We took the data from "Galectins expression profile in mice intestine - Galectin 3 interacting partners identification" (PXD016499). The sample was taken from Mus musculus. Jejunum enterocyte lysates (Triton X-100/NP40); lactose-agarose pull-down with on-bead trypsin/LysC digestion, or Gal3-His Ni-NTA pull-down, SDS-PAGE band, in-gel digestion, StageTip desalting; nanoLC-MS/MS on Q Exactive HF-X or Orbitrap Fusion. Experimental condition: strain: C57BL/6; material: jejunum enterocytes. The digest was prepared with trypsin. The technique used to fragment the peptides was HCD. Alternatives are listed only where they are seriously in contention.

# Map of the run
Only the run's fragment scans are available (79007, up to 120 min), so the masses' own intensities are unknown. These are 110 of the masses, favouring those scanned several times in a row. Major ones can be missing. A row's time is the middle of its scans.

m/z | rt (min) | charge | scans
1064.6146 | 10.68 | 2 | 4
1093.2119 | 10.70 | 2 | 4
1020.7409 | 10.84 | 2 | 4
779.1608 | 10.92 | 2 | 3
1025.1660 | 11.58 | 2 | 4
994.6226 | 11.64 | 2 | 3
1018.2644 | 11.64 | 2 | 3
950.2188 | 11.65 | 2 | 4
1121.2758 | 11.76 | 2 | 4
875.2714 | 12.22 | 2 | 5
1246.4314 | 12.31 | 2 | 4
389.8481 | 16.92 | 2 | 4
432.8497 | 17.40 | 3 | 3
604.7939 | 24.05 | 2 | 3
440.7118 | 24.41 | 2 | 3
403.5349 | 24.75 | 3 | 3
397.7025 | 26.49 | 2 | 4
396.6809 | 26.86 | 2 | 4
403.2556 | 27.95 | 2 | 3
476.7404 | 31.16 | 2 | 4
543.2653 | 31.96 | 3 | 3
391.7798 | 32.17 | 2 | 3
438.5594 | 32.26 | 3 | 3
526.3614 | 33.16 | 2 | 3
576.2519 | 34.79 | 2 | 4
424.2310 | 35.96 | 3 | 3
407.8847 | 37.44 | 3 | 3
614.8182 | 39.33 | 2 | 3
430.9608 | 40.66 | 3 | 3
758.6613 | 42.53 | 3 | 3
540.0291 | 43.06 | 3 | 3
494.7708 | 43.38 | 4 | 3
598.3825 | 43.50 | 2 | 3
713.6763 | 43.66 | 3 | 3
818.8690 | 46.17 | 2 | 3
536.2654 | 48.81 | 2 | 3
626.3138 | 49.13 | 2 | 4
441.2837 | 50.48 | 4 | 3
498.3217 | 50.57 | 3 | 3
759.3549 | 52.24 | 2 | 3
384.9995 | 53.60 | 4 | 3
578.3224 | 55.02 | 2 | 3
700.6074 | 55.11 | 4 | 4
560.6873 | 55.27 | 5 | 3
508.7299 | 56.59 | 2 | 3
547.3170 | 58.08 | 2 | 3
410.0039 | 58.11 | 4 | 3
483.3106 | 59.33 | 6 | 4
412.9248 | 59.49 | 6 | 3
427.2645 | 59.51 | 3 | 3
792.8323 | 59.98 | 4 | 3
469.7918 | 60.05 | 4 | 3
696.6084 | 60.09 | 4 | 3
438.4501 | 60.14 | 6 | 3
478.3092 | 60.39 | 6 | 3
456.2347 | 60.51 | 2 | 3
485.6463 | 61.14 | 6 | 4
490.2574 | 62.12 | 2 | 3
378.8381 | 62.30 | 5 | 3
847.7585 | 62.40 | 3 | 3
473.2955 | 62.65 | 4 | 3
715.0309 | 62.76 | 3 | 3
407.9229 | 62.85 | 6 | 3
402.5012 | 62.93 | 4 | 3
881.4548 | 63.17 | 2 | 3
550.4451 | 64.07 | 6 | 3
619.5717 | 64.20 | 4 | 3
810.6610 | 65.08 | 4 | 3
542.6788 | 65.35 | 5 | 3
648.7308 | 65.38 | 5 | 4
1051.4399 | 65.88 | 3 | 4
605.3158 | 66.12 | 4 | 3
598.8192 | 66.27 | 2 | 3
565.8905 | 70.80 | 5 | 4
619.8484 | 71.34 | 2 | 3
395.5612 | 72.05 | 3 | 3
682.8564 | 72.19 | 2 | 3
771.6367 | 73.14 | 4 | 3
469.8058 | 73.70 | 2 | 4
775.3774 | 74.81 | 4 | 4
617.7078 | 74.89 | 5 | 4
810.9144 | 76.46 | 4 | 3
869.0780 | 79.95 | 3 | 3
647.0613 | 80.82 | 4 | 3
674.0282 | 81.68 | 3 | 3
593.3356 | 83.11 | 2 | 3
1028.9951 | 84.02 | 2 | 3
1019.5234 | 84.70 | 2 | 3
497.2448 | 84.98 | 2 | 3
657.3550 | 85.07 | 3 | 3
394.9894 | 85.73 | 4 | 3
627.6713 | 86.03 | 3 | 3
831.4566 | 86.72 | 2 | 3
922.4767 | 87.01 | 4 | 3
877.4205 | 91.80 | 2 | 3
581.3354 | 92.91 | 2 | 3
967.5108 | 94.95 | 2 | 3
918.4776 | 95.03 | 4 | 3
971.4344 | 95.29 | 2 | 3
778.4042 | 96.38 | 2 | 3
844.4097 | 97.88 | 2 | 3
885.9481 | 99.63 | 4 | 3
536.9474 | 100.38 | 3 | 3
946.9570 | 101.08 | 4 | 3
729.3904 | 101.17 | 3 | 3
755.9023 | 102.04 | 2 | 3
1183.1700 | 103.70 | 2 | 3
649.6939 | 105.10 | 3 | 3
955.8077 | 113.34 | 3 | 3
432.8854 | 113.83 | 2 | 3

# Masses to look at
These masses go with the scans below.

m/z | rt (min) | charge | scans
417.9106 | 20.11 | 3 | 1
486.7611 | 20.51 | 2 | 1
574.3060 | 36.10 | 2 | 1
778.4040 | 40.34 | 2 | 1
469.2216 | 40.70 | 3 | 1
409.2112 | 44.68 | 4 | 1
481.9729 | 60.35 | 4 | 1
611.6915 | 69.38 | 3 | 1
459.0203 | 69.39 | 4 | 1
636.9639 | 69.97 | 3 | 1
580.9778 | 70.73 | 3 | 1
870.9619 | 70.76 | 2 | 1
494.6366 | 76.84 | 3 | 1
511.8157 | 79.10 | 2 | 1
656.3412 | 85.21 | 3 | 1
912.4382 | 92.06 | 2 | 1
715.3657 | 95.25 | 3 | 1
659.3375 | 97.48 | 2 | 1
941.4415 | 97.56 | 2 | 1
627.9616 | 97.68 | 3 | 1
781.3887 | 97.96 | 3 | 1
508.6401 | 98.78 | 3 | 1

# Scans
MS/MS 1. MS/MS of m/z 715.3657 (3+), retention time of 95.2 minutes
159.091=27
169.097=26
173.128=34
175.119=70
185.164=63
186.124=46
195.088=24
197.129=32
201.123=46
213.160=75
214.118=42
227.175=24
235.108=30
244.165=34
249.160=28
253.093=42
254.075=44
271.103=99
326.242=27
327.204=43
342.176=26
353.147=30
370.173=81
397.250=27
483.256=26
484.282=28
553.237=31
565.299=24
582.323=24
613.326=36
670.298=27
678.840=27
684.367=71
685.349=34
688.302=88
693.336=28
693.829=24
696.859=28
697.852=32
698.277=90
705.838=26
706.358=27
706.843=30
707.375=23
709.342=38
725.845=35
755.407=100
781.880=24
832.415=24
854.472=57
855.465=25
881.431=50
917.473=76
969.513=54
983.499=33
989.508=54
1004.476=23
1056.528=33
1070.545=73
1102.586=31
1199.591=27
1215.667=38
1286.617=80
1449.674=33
What each peak is: 755.407 -> y7, 271.103 -> b2, 370.173 -> b3, 1286.617 -> y12, 1070.545 -> y10, 684.367 -> y6, 854.472 -> y8, 254.075 -> b2-NH3, 327.204 -> internal-NVL, 253.093 -> b2-H2O, 613.326 -> y5, 983.499 -> y9, 1056.528 -> b9-H2O, 1449.674 -> y13, 353.147 -> b3-NH3, 484.282 -> y4, 397.250 -> y3, 326.242 -> internal-LVL, 1199.591 -> y11, 483.256 -> b4, 342.176 -> a3, 781.880 -> y14++, 582.323 -> b5, 565.299 -> b5-NH3
Interpretation: [+42.0106]-NNVLVLYSESEVAAESHLK
ID confidence: medium
Competing matches: none in contention

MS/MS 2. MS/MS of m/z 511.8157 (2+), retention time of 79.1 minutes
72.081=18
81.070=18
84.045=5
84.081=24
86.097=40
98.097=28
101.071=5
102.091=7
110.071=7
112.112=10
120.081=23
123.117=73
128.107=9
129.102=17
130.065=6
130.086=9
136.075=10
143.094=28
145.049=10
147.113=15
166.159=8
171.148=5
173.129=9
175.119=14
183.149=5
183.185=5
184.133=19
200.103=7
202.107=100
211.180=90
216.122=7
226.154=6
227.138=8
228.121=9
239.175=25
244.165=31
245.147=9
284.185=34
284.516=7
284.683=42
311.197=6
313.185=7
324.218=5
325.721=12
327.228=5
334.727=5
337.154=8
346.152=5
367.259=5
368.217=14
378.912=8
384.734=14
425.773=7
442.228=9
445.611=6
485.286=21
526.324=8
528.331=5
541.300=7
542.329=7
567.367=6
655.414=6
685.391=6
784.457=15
What each peak is: 211.180 -> a2, 86.097 -> immonium L/I, 244.165 -> y2, 239.175 -> b2, 84.081 -> immonium K-NH3, 72.081 -> immonium V, 129.102 -> y1-H2O, 784.457 -> y7, 147.113 -> y1, 368.217 -> b3, 112.112 -> a1, 442.228 -> internal-EIAQ, 130.086 -> y1-NH3, 227.138 -> y2-NH3, 542.329 -> y5, 313.185 -> internal-IAQ, 655.414 -> y6, 226.154 -> y2-H2O, 101.071 -> immonium Q, 84.045 -> immonium E-H2O
Interpretation: [+26.0157]-LVEIAQVPK
ID confidence: fairly high
Competing matches: none in contention

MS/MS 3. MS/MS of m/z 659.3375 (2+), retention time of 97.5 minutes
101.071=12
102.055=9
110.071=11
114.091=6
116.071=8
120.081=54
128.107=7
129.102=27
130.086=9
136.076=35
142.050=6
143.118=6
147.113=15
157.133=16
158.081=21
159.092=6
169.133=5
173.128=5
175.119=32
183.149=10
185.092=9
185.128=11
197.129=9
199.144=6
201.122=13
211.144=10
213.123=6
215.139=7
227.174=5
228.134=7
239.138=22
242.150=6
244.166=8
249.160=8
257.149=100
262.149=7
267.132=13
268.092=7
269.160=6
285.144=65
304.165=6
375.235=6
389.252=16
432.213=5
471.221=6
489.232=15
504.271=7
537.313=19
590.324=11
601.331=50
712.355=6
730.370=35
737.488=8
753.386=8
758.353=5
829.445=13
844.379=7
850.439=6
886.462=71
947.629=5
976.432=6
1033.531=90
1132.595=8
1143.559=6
What each peak is: -
Interpretation: no reliable match

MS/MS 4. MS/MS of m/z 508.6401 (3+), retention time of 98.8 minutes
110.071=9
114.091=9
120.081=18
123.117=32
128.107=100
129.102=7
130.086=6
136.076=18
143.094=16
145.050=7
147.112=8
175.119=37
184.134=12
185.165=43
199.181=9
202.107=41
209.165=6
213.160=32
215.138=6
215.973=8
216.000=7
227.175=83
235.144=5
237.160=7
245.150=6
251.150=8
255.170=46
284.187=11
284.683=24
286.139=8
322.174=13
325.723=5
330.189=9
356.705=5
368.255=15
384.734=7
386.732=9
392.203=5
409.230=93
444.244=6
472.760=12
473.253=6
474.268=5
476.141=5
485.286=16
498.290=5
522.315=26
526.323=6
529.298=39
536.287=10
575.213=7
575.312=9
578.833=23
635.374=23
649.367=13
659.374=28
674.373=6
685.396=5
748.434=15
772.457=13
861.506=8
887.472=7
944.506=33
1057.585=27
What each peak is: 128.107 -> a1, 409.230 -> y3, 227.175 -> a2, 255.170 -> b2, 185.165 -> internal-VL-CO, 529.298 -> y9++, 175.119 -> y1, 944.506 -> y8, 213.160 -> internal-VL, 659.374 -> y5, 1057.585 -> y9, 522.315 -> y4, 578.833 -> y10++, 635.374 -> y11++, 368.255 -> b3, 772.457 -> y6, 472.760 -> y8++, 110.071 -> immonium H, 386.732 -> y6++, 330.189 -> y5++, 251.150 -> internal-LH, 286.139 -> internal-LGD, 237.160 -> b2-H2O, 444.244 -> y7++, 392.203 -> y3-NH3
Interpretation: [+42.0106]-LVLVLGDLHIPHR
ID confidence: high
Competing matches: none in contention

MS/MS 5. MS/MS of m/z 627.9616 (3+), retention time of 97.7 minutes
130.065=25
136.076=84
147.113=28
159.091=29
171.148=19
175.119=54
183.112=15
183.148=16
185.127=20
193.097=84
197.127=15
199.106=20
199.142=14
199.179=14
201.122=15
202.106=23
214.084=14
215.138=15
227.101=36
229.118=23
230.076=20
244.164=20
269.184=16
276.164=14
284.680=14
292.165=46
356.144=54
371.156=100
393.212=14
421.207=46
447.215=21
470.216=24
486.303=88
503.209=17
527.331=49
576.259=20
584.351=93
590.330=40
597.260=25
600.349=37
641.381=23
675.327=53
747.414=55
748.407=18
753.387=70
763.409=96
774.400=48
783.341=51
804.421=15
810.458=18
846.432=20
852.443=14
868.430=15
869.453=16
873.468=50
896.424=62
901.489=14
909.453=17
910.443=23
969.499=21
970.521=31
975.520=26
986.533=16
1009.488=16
What each peak is: 371.156 -> b3, 763.409 -> y6, 486.303 -> y4, 136.076 -> immonium Y, 356.144 -> internal-PEE, 175.119 -> y1, 292.165 -> y5-NH3++, 600.349 -> y5, 910.443 -> y7, 447.215 -> y7-NH3++, 276.164 -> y2
Interpretation: [+42.0106]-VNDVPEEFM[+15.9949]YNPLTR
ID confidence: fairly high
Competing matches: none in contention

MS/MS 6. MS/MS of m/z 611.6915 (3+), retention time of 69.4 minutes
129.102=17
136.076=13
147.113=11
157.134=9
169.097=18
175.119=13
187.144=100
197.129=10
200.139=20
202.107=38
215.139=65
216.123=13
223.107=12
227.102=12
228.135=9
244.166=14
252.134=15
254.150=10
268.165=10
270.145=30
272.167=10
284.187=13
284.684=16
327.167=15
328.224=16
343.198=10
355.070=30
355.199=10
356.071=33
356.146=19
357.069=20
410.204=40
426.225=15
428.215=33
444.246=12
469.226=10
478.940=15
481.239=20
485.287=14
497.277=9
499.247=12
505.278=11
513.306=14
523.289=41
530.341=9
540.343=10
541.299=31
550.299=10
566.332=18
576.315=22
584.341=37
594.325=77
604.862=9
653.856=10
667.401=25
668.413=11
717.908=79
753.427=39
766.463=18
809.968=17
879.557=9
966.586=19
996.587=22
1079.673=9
What each peak is: 187.144 -> a2, 717.908 -> y12++, 215.139 -> b2, 753.427 -> y13++, 667.401 -> y5, 200.139 -> y3-NH3++, 356.146 -> internal-PEE, 966.586 -> y8, 766.463 -> y6, 809.968 -> y14++, 129.102 -> y1-H2O, 328.224 -> b3, 147.113 -> y1, 540.343 -> y9++, 197.129 -> b2-H2O, 604.862 -> y10++, 879.557 -> y7, 530.341 -> y4, 1079.673 -> y9
Interpretation: TLIAPEELSLVHNLRK
ID confidence: high
Competing matches: none in contention

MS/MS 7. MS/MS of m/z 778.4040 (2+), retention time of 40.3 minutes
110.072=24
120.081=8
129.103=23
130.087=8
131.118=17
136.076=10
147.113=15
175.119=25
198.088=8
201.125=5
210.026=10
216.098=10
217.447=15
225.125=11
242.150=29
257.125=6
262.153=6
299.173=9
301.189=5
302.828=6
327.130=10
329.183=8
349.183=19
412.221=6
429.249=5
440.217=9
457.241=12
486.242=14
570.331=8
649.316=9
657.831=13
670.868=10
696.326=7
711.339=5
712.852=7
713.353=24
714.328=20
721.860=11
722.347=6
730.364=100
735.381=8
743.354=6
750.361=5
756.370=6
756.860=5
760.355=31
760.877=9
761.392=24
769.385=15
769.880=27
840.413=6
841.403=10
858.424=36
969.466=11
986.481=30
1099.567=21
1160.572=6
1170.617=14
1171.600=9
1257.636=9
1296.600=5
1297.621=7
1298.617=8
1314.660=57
What each peak is: 730.364 -> y6, 1314.660 -> y12, 858.424 -> y7, 986.481 -> y8, 242.150 -> b2, 769.880 -> p-NH3++, 175.119 -> y1, 713.353 -> y13-NH3++, 110.072 -> immonium H, 1099.567 -> y9, 349.183 -> y3, 1170.617 -> y10, 486.242 -> y4, 657.831 -> y12++, 457.241 -> b5, 969.466 -> y8-NH3, 225.125 -> b2-NH3, 721.860 -> y13++, 841.403 -> y7-NH3, 216.098 -> internal-GSA, 440.217 -> b5-NH3, 299.173 -> b3, 1257.636 -> y11, 649.316 -> y12-NH3++, 1298.617 -> y12-NH3 isotope, 198.088 -> internal-GSA-H2O, 329.183 -> internal-GSAL, 120.081 -> immonium F, 570.331 -> b6, 712.852 -> y13-H2O++, 1297.621 -> y12-NH3, 257.125 -> internal-QQ, 840.413 -> y7-H2O, 262.153 -> y2, 429.249 -> a5
Interpretation: LQGSALQQPFHSSR
ID confidence: high
Competing matches: none in contention

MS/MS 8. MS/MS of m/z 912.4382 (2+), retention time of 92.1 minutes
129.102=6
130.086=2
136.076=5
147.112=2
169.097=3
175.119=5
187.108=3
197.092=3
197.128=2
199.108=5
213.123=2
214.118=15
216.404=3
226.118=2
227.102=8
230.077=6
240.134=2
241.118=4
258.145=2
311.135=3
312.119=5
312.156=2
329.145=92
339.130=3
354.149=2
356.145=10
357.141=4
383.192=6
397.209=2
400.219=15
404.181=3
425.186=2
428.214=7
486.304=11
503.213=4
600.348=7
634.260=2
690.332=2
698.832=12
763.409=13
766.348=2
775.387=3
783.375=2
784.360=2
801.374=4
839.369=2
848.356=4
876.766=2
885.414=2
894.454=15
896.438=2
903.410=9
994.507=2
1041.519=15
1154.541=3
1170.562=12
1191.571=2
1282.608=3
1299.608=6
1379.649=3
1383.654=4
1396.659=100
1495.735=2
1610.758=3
Relative to scan 5, the neutral mass is about 58.00 Da lighter. Recurring here: scan 5's y1, y4, y5 and y6.
What each peak is: 1396.659 -> y11, 329.145 -> b3, 1041.519 -> y8, 214.118 -> b2, 400.219 -> a4, 894.454 -> y7, 763.409 -> y6, 698.832 -> y11++, 1170.562 -> y9, 486.304 -> y4, 356.145 -> internal-PEE, 227.102 -> internal-PE, 428.214 -> b4, 600.348 -> y5, 1299.608 -> y10, 230.077 -> internal-ND, 136.076 -> immonium Y, 175.119 -> y1, 199.108 -> internal-PE-CO, 312.119 -> b3-NH3, 503.213 -> internal-PEEF, 311.135 -> b3-H2O, 197.092 -> b2-NH3, 1610.758 -> y13, 312.156 -> internal-DVP, 1495.735 -> y12, 197.128 -> internal-VP
Interpretation: VNDVPEEFMYNPLTR
ID confidence: high
Competing matches: none in contention

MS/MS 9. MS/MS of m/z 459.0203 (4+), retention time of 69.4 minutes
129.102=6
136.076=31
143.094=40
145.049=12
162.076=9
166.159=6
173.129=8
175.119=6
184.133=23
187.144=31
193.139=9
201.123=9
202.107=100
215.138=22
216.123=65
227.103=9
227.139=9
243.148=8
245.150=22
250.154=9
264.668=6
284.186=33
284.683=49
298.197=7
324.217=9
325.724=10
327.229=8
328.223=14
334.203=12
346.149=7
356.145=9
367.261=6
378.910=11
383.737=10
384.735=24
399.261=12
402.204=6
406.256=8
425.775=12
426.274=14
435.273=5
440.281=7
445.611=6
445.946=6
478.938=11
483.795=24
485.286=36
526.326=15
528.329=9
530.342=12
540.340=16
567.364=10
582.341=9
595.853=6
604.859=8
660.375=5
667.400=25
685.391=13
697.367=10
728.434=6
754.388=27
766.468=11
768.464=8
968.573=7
Same neutral mass as scan 6, in a different charge state and at about the same time. Recurring here: that scan's b2, b3, y4, y5, y6, y9++ and y10++.
What each peak is: 187.144 -> a2, 667.400 -> y5, 483.795 -> y8++, 215.138 -> b2, 540.340 -> y9++, 328.223 -> b3, 530.342 -> y4, 334.203 -> y5++, 399.261 -> b4, 766.468 -> y6, 478.938 -> y12+++, 383.737 -> y6++, 356.145 -> internal-PEE, 604.859 -> y10++, 440.281 -> y7++, 129.102 -> y1-H2O, 595.853 -> y10-H2O++, 660.375 -> y11-H2O++
Interpretation: TLIAPEELSLVHNLRK
ID confidence: high
Competing matches: none in contention
Likely also present: YGDFFIR (2+), giving 175.119 -> y1, 435.273 -> y3, 582.341 -> y4, 697.367 -> y5, 754.388 -> y6

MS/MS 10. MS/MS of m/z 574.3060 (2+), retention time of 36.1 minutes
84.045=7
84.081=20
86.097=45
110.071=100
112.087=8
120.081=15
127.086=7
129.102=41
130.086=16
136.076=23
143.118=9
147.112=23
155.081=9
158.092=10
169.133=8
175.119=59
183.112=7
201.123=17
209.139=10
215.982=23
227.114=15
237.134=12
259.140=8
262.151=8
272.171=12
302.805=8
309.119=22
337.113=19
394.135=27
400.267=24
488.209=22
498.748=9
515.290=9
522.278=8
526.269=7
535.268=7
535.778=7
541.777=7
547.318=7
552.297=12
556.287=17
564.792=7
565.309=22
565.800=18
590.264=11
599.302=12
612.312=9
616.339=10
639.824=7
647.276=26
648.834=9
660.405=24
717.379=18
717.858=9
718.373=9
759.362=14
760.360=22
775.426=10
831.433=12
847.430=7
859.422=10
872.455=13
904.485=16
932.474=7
What each peak is: 175.119 -> y1, 86.097 -> immonium L/I, 660.405 -> y6, 565.309 -> p-H2O++, 488.209 -> b4, 565.800 -> p-NH3++, 904.485 -> y8, 227.114 -> b2-NH3, 759.362 -> b7, 872.455 -> b8, 158.092 -> y1-NH3, 775.426 -> y7, 112.087 -> immonium R-NH3, 259.140 -> y2-NH3, 522.278 -> y9-NH3++, 547.318 -> y5, 84.045 -> immonium E-H2O
Interpretation: SREDLSALTR
ID confidence: high
Competing matches: none in contention

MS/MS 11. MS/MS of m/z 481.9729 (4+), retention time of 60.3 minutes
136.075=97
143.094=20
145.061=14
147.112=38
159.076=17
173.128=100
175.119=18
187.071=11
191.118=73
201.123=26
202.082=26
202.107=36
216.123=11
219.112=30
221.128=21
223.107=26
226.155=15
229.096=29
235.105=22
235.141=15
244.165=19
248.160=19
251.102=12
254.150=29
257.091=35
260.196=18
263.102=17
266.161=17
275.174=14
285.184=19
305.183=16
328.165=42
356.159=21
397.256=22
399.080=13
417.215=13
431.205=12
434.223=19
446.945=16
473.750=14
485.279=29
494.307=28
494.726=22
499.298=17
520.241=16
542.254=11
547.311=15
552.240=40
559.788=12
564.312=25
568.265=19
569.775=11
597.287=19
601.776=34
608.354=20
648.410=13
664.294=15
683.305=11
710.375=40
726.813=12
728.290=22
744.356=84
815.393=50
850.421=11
What each peak is: 173.128 -> a2, 136.075 -> immonium Y, 552.240 -> y8++, 147.112 -> y1, 601.776 -> y9++, 201.123 -> b2, 202.082 -> internal-SGG, 728.290 -> y5, 494.726 -> y7++, 568.265 -> y4, 266.161 -> y2-H2O, 520.241 -> y8-CH4SO++, 664.294 -> y5-CH4SO, 431.205 -> y3, 683.305 -> y10++, 569.775 -> y9-CH4SO++, 542.254 -> b7-H2O
Interpretation: SLSGGASYVDFLC[+57.0215]HM[+15.9949]HK
ID confidence: high
Competing matches: none in contention

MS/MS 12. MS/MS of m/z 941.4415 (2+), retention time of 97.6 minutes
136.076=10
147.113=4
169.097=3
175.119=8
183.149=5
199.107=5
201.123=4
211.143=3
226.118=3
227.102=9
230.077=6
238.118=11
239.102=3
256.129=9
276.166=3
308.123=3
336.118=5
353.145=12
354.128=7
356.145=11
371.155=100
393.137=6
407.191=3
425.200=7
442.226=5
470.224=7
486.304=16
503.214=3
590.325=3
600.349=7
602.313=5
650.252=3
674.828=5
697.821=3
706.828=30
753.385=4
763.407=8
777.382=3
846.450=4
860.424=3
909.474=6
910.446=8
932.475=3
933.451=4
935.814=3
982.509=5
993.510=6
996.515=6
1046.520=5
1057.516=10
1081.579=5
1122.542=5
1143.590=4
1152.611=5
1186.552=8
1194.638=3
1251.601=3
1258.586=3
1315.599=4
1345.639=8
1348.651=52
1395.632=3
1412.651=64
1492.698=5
The same neutral mass as scan 5, in a different charge state and at about the same time. The peaks in common include that scan's b3, y1, y2, y4, y5, y6 and y7.
What each peak is: 371.155 -> b3, 1412.651 -> y11, 1348.651 -> y11-CH4SO, 706.828 -> y11++, 486.304 -> y4, 353.145 -> b3-H2O, 356.145 -> internal-PEE, 238.118 -> b2-H2O, 1057.516 -> y8, 136.076 -> immonium Y, 227.102 -> internal-PE, 256.129 -> b2, 1186.552 -> y9, 175.119 -> y1, 763.407 -> y6, 910.446 -> y7, 470.224 -> b4, 354.128 -> b3-NH3, 600.349 -> y5, 993.510 -> y8-CH4SO, 230.077 -> internal-ND, 199.107 -> internal-PE-CO, 442.226 -> a4, 183.149 -> internal-PL-CO, 674.828 -> y11-CH4SO++, 1315.599 -> y10, 846.450 -> y7-CH4SO, 697.821 -> y11-H2O++, 503.214 -> internal-PEEF, 276.166 -> y2, 650.252 -> internal-PEEFM[+15.9949], 1395.632 -> y11-NH3, 211.143 -> internal-PL, 1251.601 -> y10-CH4SO, 239.102 -> b2-NH3
Interpretation: [+42.0106]-VNDVPEEFM[+15.9949]YNPLTR
ID confidence: medium
Competing matches: none in contention

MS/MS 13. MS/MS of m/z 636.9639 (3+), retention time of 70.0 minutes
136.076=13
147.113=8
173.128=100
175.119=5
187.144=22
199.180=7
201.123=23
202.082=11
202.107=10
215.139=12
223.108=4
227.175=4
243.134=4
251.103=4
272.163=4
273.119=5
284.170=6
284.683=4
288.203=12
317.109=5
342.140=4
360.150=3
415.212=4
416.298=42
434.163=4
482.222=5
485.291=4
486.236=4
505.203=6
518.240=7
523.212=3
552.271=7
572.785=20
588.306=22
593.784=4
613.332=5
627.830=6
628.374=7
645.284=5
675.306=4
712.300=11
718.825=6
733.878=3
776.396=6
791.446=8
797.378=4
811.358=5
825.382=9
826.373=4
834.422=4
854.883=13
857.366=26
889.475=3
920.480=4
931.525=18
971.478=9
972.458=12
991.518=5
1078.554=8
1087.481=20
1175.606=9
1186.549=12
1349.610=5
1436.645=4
Compared with scan 11, this peptide measures about 15.99 Da lighter. The peaks in common include scan 11's b2 and y1. Shifted by that mass, divided by the ion's charge: that scan's y3 to 415.212, y4 to 552.271, y5 to 712.300, y9++ to 593.784, y10++ to 675.306.
What each peak is: 173.128 -> a2, 201.123 -> b2, 1087.481 -> y8, 854.883 -> y15++, 136.076 -> immonium Y, 972.458 -> y7, 1186.549 -> y9, 712.300 -> y5, 202.082 -> internal-SGG, 825.382 -> y6, 147.113 -> y1, 552.271 -> y4, 718.825 -> y11++, 284.170 -> y2, 273.119 -> internal-SGGA, 1349.610 -> y10, 593.784 -> y9++, 223.108 -> internal-SY-CO, 1436.645 -> y11, 415.212 -> y3, 675.306 -> y10++, 251.103 -> internal-SY
Interpretation: SLSGGASYVDFLC[+57.0215]HMHK
ID confidence: high
Competing matches: none in contention

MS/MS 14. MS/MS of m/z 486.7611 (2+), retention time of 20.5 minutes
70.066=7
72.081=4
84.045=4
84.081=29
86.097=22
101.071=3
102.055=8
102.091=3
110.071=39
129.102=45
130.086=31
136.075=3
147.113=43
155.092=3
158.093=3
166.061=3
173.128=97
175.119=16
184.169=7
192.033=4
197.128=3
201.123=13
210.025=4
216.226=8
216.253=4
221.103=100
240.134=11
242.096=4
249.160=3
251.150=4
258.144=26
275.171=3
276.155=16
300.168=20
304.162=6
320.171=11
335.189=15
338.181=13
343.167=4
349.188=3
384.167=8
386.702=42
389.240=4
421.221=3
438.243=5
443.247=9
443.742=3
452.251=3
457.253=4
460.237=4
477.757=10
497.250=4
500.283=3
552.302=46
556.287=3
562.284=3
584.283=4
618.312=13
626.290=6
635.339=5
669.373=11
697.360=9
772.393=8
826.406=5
What each peak is: 552.302 -> y4, 129.102 -> y1-H2O, 147.113 -> y1, 130.086 -> y1-NH3, 84.081 -> immonium K-NH3, 258.144 -> y2-H2O, 86.097 -> immonium L/I, 276.155 -> y2, 669.373 -> a5, 320.171 -> b2, 477.757 -> p-H2O++, 697.360 -> b5, 102.055 -> immonium E, 826.406 -> b6, 635.339 -> y5-H2O, 584.283 -> b4, 389.240 -> y3, 84.045 -> immonium E-H2O, 556.287 -> a4, 136.075 -> immonium Y, 349.188 -> b5++, 421.221 -> b3
Interpretation: RYTYLEK
ID confidence: fairly high
Competing matches: none in contention

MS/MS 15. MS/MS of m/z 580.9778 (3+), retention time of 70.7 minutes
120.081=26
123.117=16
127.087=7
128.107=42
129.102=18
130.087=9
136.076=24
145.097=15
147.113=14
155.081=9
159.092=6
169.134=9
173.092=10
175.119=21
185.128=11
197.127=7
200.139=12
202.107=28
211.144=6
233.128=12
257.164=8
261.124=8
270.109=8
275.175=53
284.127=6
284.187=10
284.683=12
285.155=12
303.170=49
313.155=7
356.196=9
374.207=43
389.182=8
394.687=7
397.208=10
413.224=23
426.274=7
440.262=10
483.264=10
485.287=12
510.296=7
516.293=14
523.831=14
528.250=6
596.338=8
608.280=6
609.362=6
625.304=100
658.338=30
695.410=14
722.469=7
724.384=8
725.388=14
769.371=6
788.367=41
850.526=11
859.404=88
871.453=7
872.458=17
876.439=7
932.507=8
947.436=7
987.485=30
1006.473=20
What each peak is: 658.338 -> y6, 136.076 -> immonium Y, 129.102 -> y1-H2O, 147.113 -> y1, 695.410 -> b7, 130.087 -> y1-NH3, 596.338 -> b6, 769.371 -> y7-NH3, 211.144 -> b2
Interpretation: LPQGSLVPYQPDAVEK
ID confidence: fairly high
Competing matches: none in contention
Likely also present: ATDFDVLSYK (2+), giving 173.092 -> b2, 397.208 -> y3, 609.362 -> y5, 724.384 -> y6, 871.453 -> y7

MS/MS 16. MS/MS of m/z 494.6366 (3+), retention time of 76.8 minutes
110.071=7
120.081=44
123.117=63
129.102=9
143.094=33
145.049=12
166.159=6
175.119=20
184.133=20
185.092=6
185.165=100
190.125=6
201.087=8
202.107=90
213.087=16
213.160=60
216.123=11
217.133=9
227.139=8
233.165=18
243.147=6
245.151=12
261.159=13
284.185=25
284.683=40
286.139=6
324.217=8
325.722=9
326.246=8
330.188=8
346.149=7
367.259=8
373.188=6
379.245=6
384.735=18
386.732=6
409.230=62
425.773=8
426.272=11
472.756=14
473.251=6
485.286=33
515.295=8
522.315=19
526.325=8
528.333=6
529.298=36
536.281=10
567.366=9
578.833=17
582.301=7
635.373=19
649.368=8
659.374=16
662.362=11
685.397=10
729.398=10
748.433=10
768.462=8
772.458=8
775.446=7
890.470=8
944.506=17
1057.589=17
Against scan 4, the neutral mass is about 42.01 Da lighter. The peaks in common include that scan's y6, y6++, y8, y8++, y9, y9++, y10++ and y11++. Shifted by that mass: that scan's b2 to 213.160, b3 to 326.246.
What each peak is: 185.165 -> a2, 409.230 -> y3, 213.160 -> b2, 529.298 -> y9++, 175.119 -> y1, 522.315 -> y4, 635.373 -> y11++, 944.506 -> y8, 578.833 -> y10++, 1057.589 -> y9, 659.374 -> y5, 472.756 -> y8++, 326.246 -> b3, 330.188 -> y5++, 772.458 -> y6, 110.071 -> immonium H, 286.139 -> internal-LGD, 528.333 -> b10-H2O++, 386.732 -> y6++
Interpretation: LVLVLGDLHIPHR
ID confidence: high
Competing matches: none in contention

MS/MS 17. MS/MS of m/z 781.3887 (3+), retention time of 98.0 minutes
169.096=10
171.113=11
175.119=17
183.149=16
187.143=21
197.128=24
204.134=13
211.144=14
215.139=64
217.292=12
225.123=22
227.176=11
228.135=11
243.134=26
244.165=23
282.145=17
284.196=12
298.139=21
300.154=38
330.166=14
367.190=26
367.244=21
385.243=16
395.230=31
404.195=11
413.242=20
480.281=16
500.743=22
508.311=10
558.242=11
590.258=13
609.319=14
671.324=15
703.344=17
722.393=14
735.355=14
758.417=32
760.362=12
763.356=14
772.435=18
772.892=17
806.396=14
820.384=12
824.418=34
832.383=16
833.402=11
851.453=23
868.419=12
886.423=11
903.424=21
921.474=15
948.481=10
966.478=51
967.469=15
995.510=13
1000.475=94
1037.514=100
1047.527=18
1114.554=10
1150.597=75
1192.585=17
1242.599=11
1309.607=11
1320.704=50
What each peak is: 1000.475 -> y9, 215.139 -> b2, 300.154 -> internal-LAD, 197.128 -> b2-H2O, 244.165 -> y2, 500.743 -> y9++, 187.143 -> a2, 298.139 -> internal-PAE, 903.424 -> y8, 703.344 -> y6, 832.383 -> y7, 330.166 -> b3, 590.258 -> y5, 868.419 -> b8-H2O, 886.423 -> b8, 1242.599 -> y11, 404.195 -> y3
Interpretation: TLDLSNNQLTEIPAELADC[+57.0215]PK
ID confidence: high
Competing matches: none in contention

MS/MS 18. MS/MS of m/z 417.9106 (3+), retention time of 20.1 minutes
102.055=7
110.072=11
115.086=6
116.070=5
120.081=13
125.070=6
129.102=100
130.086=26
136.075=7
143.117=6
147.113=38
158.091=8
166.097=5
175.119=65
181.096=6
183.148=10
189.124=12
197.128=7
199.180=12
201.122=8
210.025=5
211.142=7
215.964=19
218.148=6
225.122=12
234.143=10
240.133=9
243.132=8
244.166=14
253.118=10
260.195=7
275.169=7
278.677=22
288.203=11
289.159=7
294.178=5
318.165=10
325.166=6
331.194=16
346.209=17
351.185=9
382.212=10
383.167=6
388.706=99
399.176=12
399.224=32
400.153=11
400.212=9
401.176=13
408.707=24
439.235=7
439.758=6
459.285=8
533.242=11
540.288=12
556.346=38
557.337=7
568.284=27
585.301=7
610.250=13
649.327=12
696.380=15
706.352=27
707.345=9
What each peak is: 129.102 -> y1-H2O, 388.706 -> b7-NH3++, 147.113 -> y1, 556.346 -> y6, 568.284 -> b5, 130.086 -> y1-NH3, 278.677 -> y6++, 346.209 -> y4, 696.380 -> b6, 540.288 -> a5, 201.122 -> y2-NH3, 102.055 -> immonium E, 439.235 -> b4, 275.169 -> y3, 218.148 -> y2
Interpretation: [+26.0157]-RAQGEKPLAGAK
ID confidence: medium
Competing matches: none in contention

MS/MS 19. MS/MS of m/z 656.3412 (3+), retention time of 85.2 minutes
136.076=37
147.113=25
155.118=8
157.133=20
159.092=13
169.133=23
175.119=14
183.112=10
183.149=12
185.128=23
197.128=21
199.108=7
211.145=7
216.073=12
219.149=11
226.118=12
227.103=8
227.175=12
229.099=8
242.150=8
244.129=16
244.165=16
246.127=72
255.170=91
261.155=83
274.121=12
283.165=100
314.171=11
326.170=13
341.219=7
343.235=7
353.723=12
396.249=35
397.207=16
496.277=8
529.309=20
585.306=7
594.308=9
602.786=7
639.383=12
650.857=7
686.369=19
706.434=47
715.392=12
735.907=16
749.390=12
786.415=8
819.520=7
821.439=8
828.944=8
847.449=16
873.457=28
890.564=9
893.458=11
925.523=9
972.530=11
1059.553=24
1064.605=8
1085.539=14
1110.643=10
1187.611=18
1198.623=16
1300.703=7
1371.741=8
What each peak is: 246.127 -> a2, 147.113 -> y1, 1198.623 -> y10, 847.449 -> y15++, 1085.539 -> y9, 749.390 -> y13++, 274.121 -> b2
Interpretation: C[+57.0215]LPVEAVLC[+57.0215]SEHLALQK
ID confidence: fairly high
Competing matches: none in contention

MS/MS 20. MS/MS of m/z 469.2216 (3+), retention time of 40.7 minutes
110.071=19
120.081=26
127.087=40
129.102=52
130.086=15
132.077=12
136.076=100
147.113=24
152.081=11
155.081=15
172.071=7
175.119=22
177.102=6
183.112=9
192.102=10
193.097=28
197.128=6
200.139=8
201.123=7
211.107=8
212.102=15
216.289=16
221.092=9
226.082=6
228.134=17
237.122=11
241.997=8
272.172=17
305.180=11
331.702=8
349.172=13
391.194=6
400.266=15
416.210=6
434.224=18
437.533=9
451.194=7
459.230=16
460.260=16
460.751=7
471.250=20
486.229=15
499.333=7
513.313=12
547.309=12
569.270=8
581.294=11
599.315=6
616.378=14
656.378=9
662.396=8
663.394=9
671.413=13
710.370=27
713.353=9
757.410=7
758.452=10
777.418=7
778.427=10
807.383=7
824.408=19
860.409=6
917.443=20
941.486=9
What each peak is: 136.076 -> immonium Y, 129.102 -> y1-H2O, 127.087 -> a2, 120.081 -> immonium F, 147.113 -> y1, 917.443 -> y8, 110.071 -> immonium H, 459.230 -> y8++, 130.086 -> y1-NH3, 486.229 -> y4, 155.081 -> b2, 349.172 -> y3, 581.294 -> y5-H2O, 713.353 -> y6, 569.270 -> y10++, 599.315 -> y5, 860.409 -> y7
Interpretation: GPNGYGFNLHSDK
ID confidence: high
Competing matches: none in contention
Likely also present: NQGYYDYVKPR (3+), giving 175.119 -> y1, 272.172 -> y2, 400.266 -> y3, 499.333 -> y4, 662.396 -> y5, 777.418 -> y6

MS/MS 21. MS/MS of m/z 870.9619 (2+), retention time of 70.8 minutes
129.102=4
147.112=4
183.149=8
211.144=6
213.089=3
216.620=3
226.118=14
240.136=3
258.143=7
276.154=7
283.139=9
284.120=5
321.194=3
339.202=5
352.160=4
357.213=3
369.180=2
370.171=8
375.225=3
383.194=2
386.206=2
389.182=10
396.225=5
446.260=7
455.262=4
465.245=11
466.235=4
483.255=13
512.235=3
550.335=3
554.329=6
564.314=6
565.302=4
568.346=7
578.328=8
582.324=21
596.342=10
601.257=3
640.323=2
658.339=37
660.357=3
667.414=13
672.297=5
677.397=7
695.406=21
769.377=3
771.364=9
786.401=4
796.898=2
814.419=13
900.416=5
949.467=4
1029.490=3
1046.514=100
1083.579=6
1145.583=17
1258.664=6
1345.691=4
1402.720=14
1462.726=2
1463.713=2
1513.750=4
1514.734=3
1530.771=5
The same neutral mass as scan 15, in a different charge state and at about the same time. The peaks in common include scan 15's b2, b6, b7, y1 and y6.
What each peak is: 1046.514 -> y9, 658.339 -> y6, 695.406 -> b7, 582.324 -> internal-PQGSLV, 1145.583 -> y10, 1402.720 -> y13, 226.118 -> internal-PQ, 483.255 -> b5, 667.414 -> a7, 814.419 -> y15++, 465.245 -> b5-H2O, 389.182 -> internal-PYQ, 596.342 -> b6, 283.139 -> internal-PQG, 578.328 -> b6-H2O, 183.149 -> a2, 370.171 -> internal-PQGS, 568.346 -> a6, 677.397 -> b7-H2O, 446.260 -> y4, 258.143 -> y2-H2O, 276.154 -> y2, 1083.579 -> b10, 1258.664 -> y11, 211.144 -> b2, 672.297 -> internal-PYQPDA, 1530.771 -> y14, 339.202 -> b3, 396.225 -> b4, 455.262 -> a5, 1513.750 -> y14-NH3, 147.112 -> y1, 786.401 -> y7, 129.102 -> y1-H2O, 1345.691 -> y12, 949.467 -> y8, 512.235 -> internal-PDAVE, 357.213 -> y3-H2O, 769.377 -> y7-NH3, 601.257 -> internal-PYQPD, 375.225 -> y3, 321.194 -> b3-H2O, 213.089 -> internal-PD, 1029.490 -> y9-NH3, 640.323 -> y6-H2O, 386.206 -> internal-QGSL, 383.194 -> internal-PDAV
Interpretation: LPQGSLVPYQPDAVEK
ID confidence: high
Competing matches: none in contention

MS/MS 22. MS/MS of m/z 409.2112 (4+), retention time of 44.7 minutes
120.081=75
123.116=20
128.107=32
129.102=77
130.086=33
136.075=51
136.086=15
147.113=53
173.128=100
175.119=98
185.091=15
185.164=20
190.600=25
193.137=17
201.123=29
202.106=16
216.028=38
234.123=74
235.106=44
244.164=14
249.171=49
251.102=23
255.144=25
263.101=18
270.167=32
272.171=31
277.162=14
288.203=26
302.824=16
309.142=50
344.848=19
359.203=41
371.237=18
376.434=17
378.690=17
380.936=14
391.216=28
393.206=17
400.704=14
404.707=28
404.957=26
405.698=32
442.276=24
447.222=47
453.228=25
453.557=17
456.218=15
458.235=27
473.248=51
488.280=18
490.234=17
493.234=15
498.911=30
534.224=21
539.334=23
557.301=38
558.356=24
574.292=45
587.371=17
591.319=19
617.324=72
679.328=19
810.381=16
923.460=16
What each peak is: 175.119 -> y1, 120.081 -> immonium F, 473.248 -> y4, 249.171 -> a2, 574.292 -> y5, 359.203 -> y3, 405.698 -> b6++, 272.171 -> y2, 498.911 -> y12+++, 404.707 -> p-H2O++++, 404.957 -> p-NH3++++, 255.144 -> y2-NH3, 453.228 -> y11+++, 679.328 -> y11++, 810.381 -> b6, 923.460 -> b7, 456.218 -> y4-NH3, 277.162 -> b2
Interpretation: [+26.0157]-IHFDRDLHTNSPR
ID confidence: fairly high
Competing matches: none in contention

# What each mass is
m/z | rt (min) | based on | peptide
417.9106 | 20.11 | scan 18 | [+26.0157]-RAQGEKPLAGAK (uncertain)
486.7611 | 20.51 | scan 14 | RYTYLEK
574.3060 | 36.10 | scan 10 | SREDLSALTR
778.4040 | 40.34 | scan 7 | LQGSALQQPFHSSR
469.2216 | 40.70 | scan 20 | GPNGYGFNLHSDK
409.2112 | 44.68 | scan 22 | [+26.0157]-IHFDRDLHTNSPR
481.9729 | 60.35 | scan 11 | SLSGGASYVDFLC[+57.0215]HM[+15.9949]HK
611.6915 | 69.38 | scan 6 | TLIAPEELSLVHNLRK
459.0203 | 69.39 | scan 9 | TLIAPEELSLVHNLRK
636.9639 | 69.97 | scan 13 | SLSGGASYVDFLC[+57.0215]HMHK
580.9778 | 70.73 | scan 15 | LPQGSLVPYQPDAVEK
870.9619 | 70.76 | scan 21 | LPQGSLVPYQPDAVEK
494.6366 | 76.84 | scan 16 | LVLVLGDLHIPHR
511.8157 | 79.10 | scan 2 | [+26.0157]-LVEIAQVPK
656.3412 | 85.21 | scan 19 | C[+57.0215]LPVEAVLC[+57.0215]SEHLALQK
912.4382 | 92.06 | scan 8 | VNDVPEEFMYNPLTR
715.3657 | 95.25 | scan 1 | [+42.0106]-NNVLVLYSESEVAAESHLK (uncertain)
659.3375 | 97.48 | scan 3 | not assigned
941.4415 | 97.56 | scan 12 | [+42.0106]-VNDVPEEFM[+15.9949]YNPLTR (uncertain)
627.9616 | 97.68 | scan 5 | [+42.0106]-VNDVPEEFM[+15.9949]YNPLTR
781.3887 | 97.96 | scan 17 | TLDLSNNQLTEIPAELADC[+57.0215]PK
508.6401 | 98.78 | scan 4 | [+42.0106]-LVLVLGDLHIPHR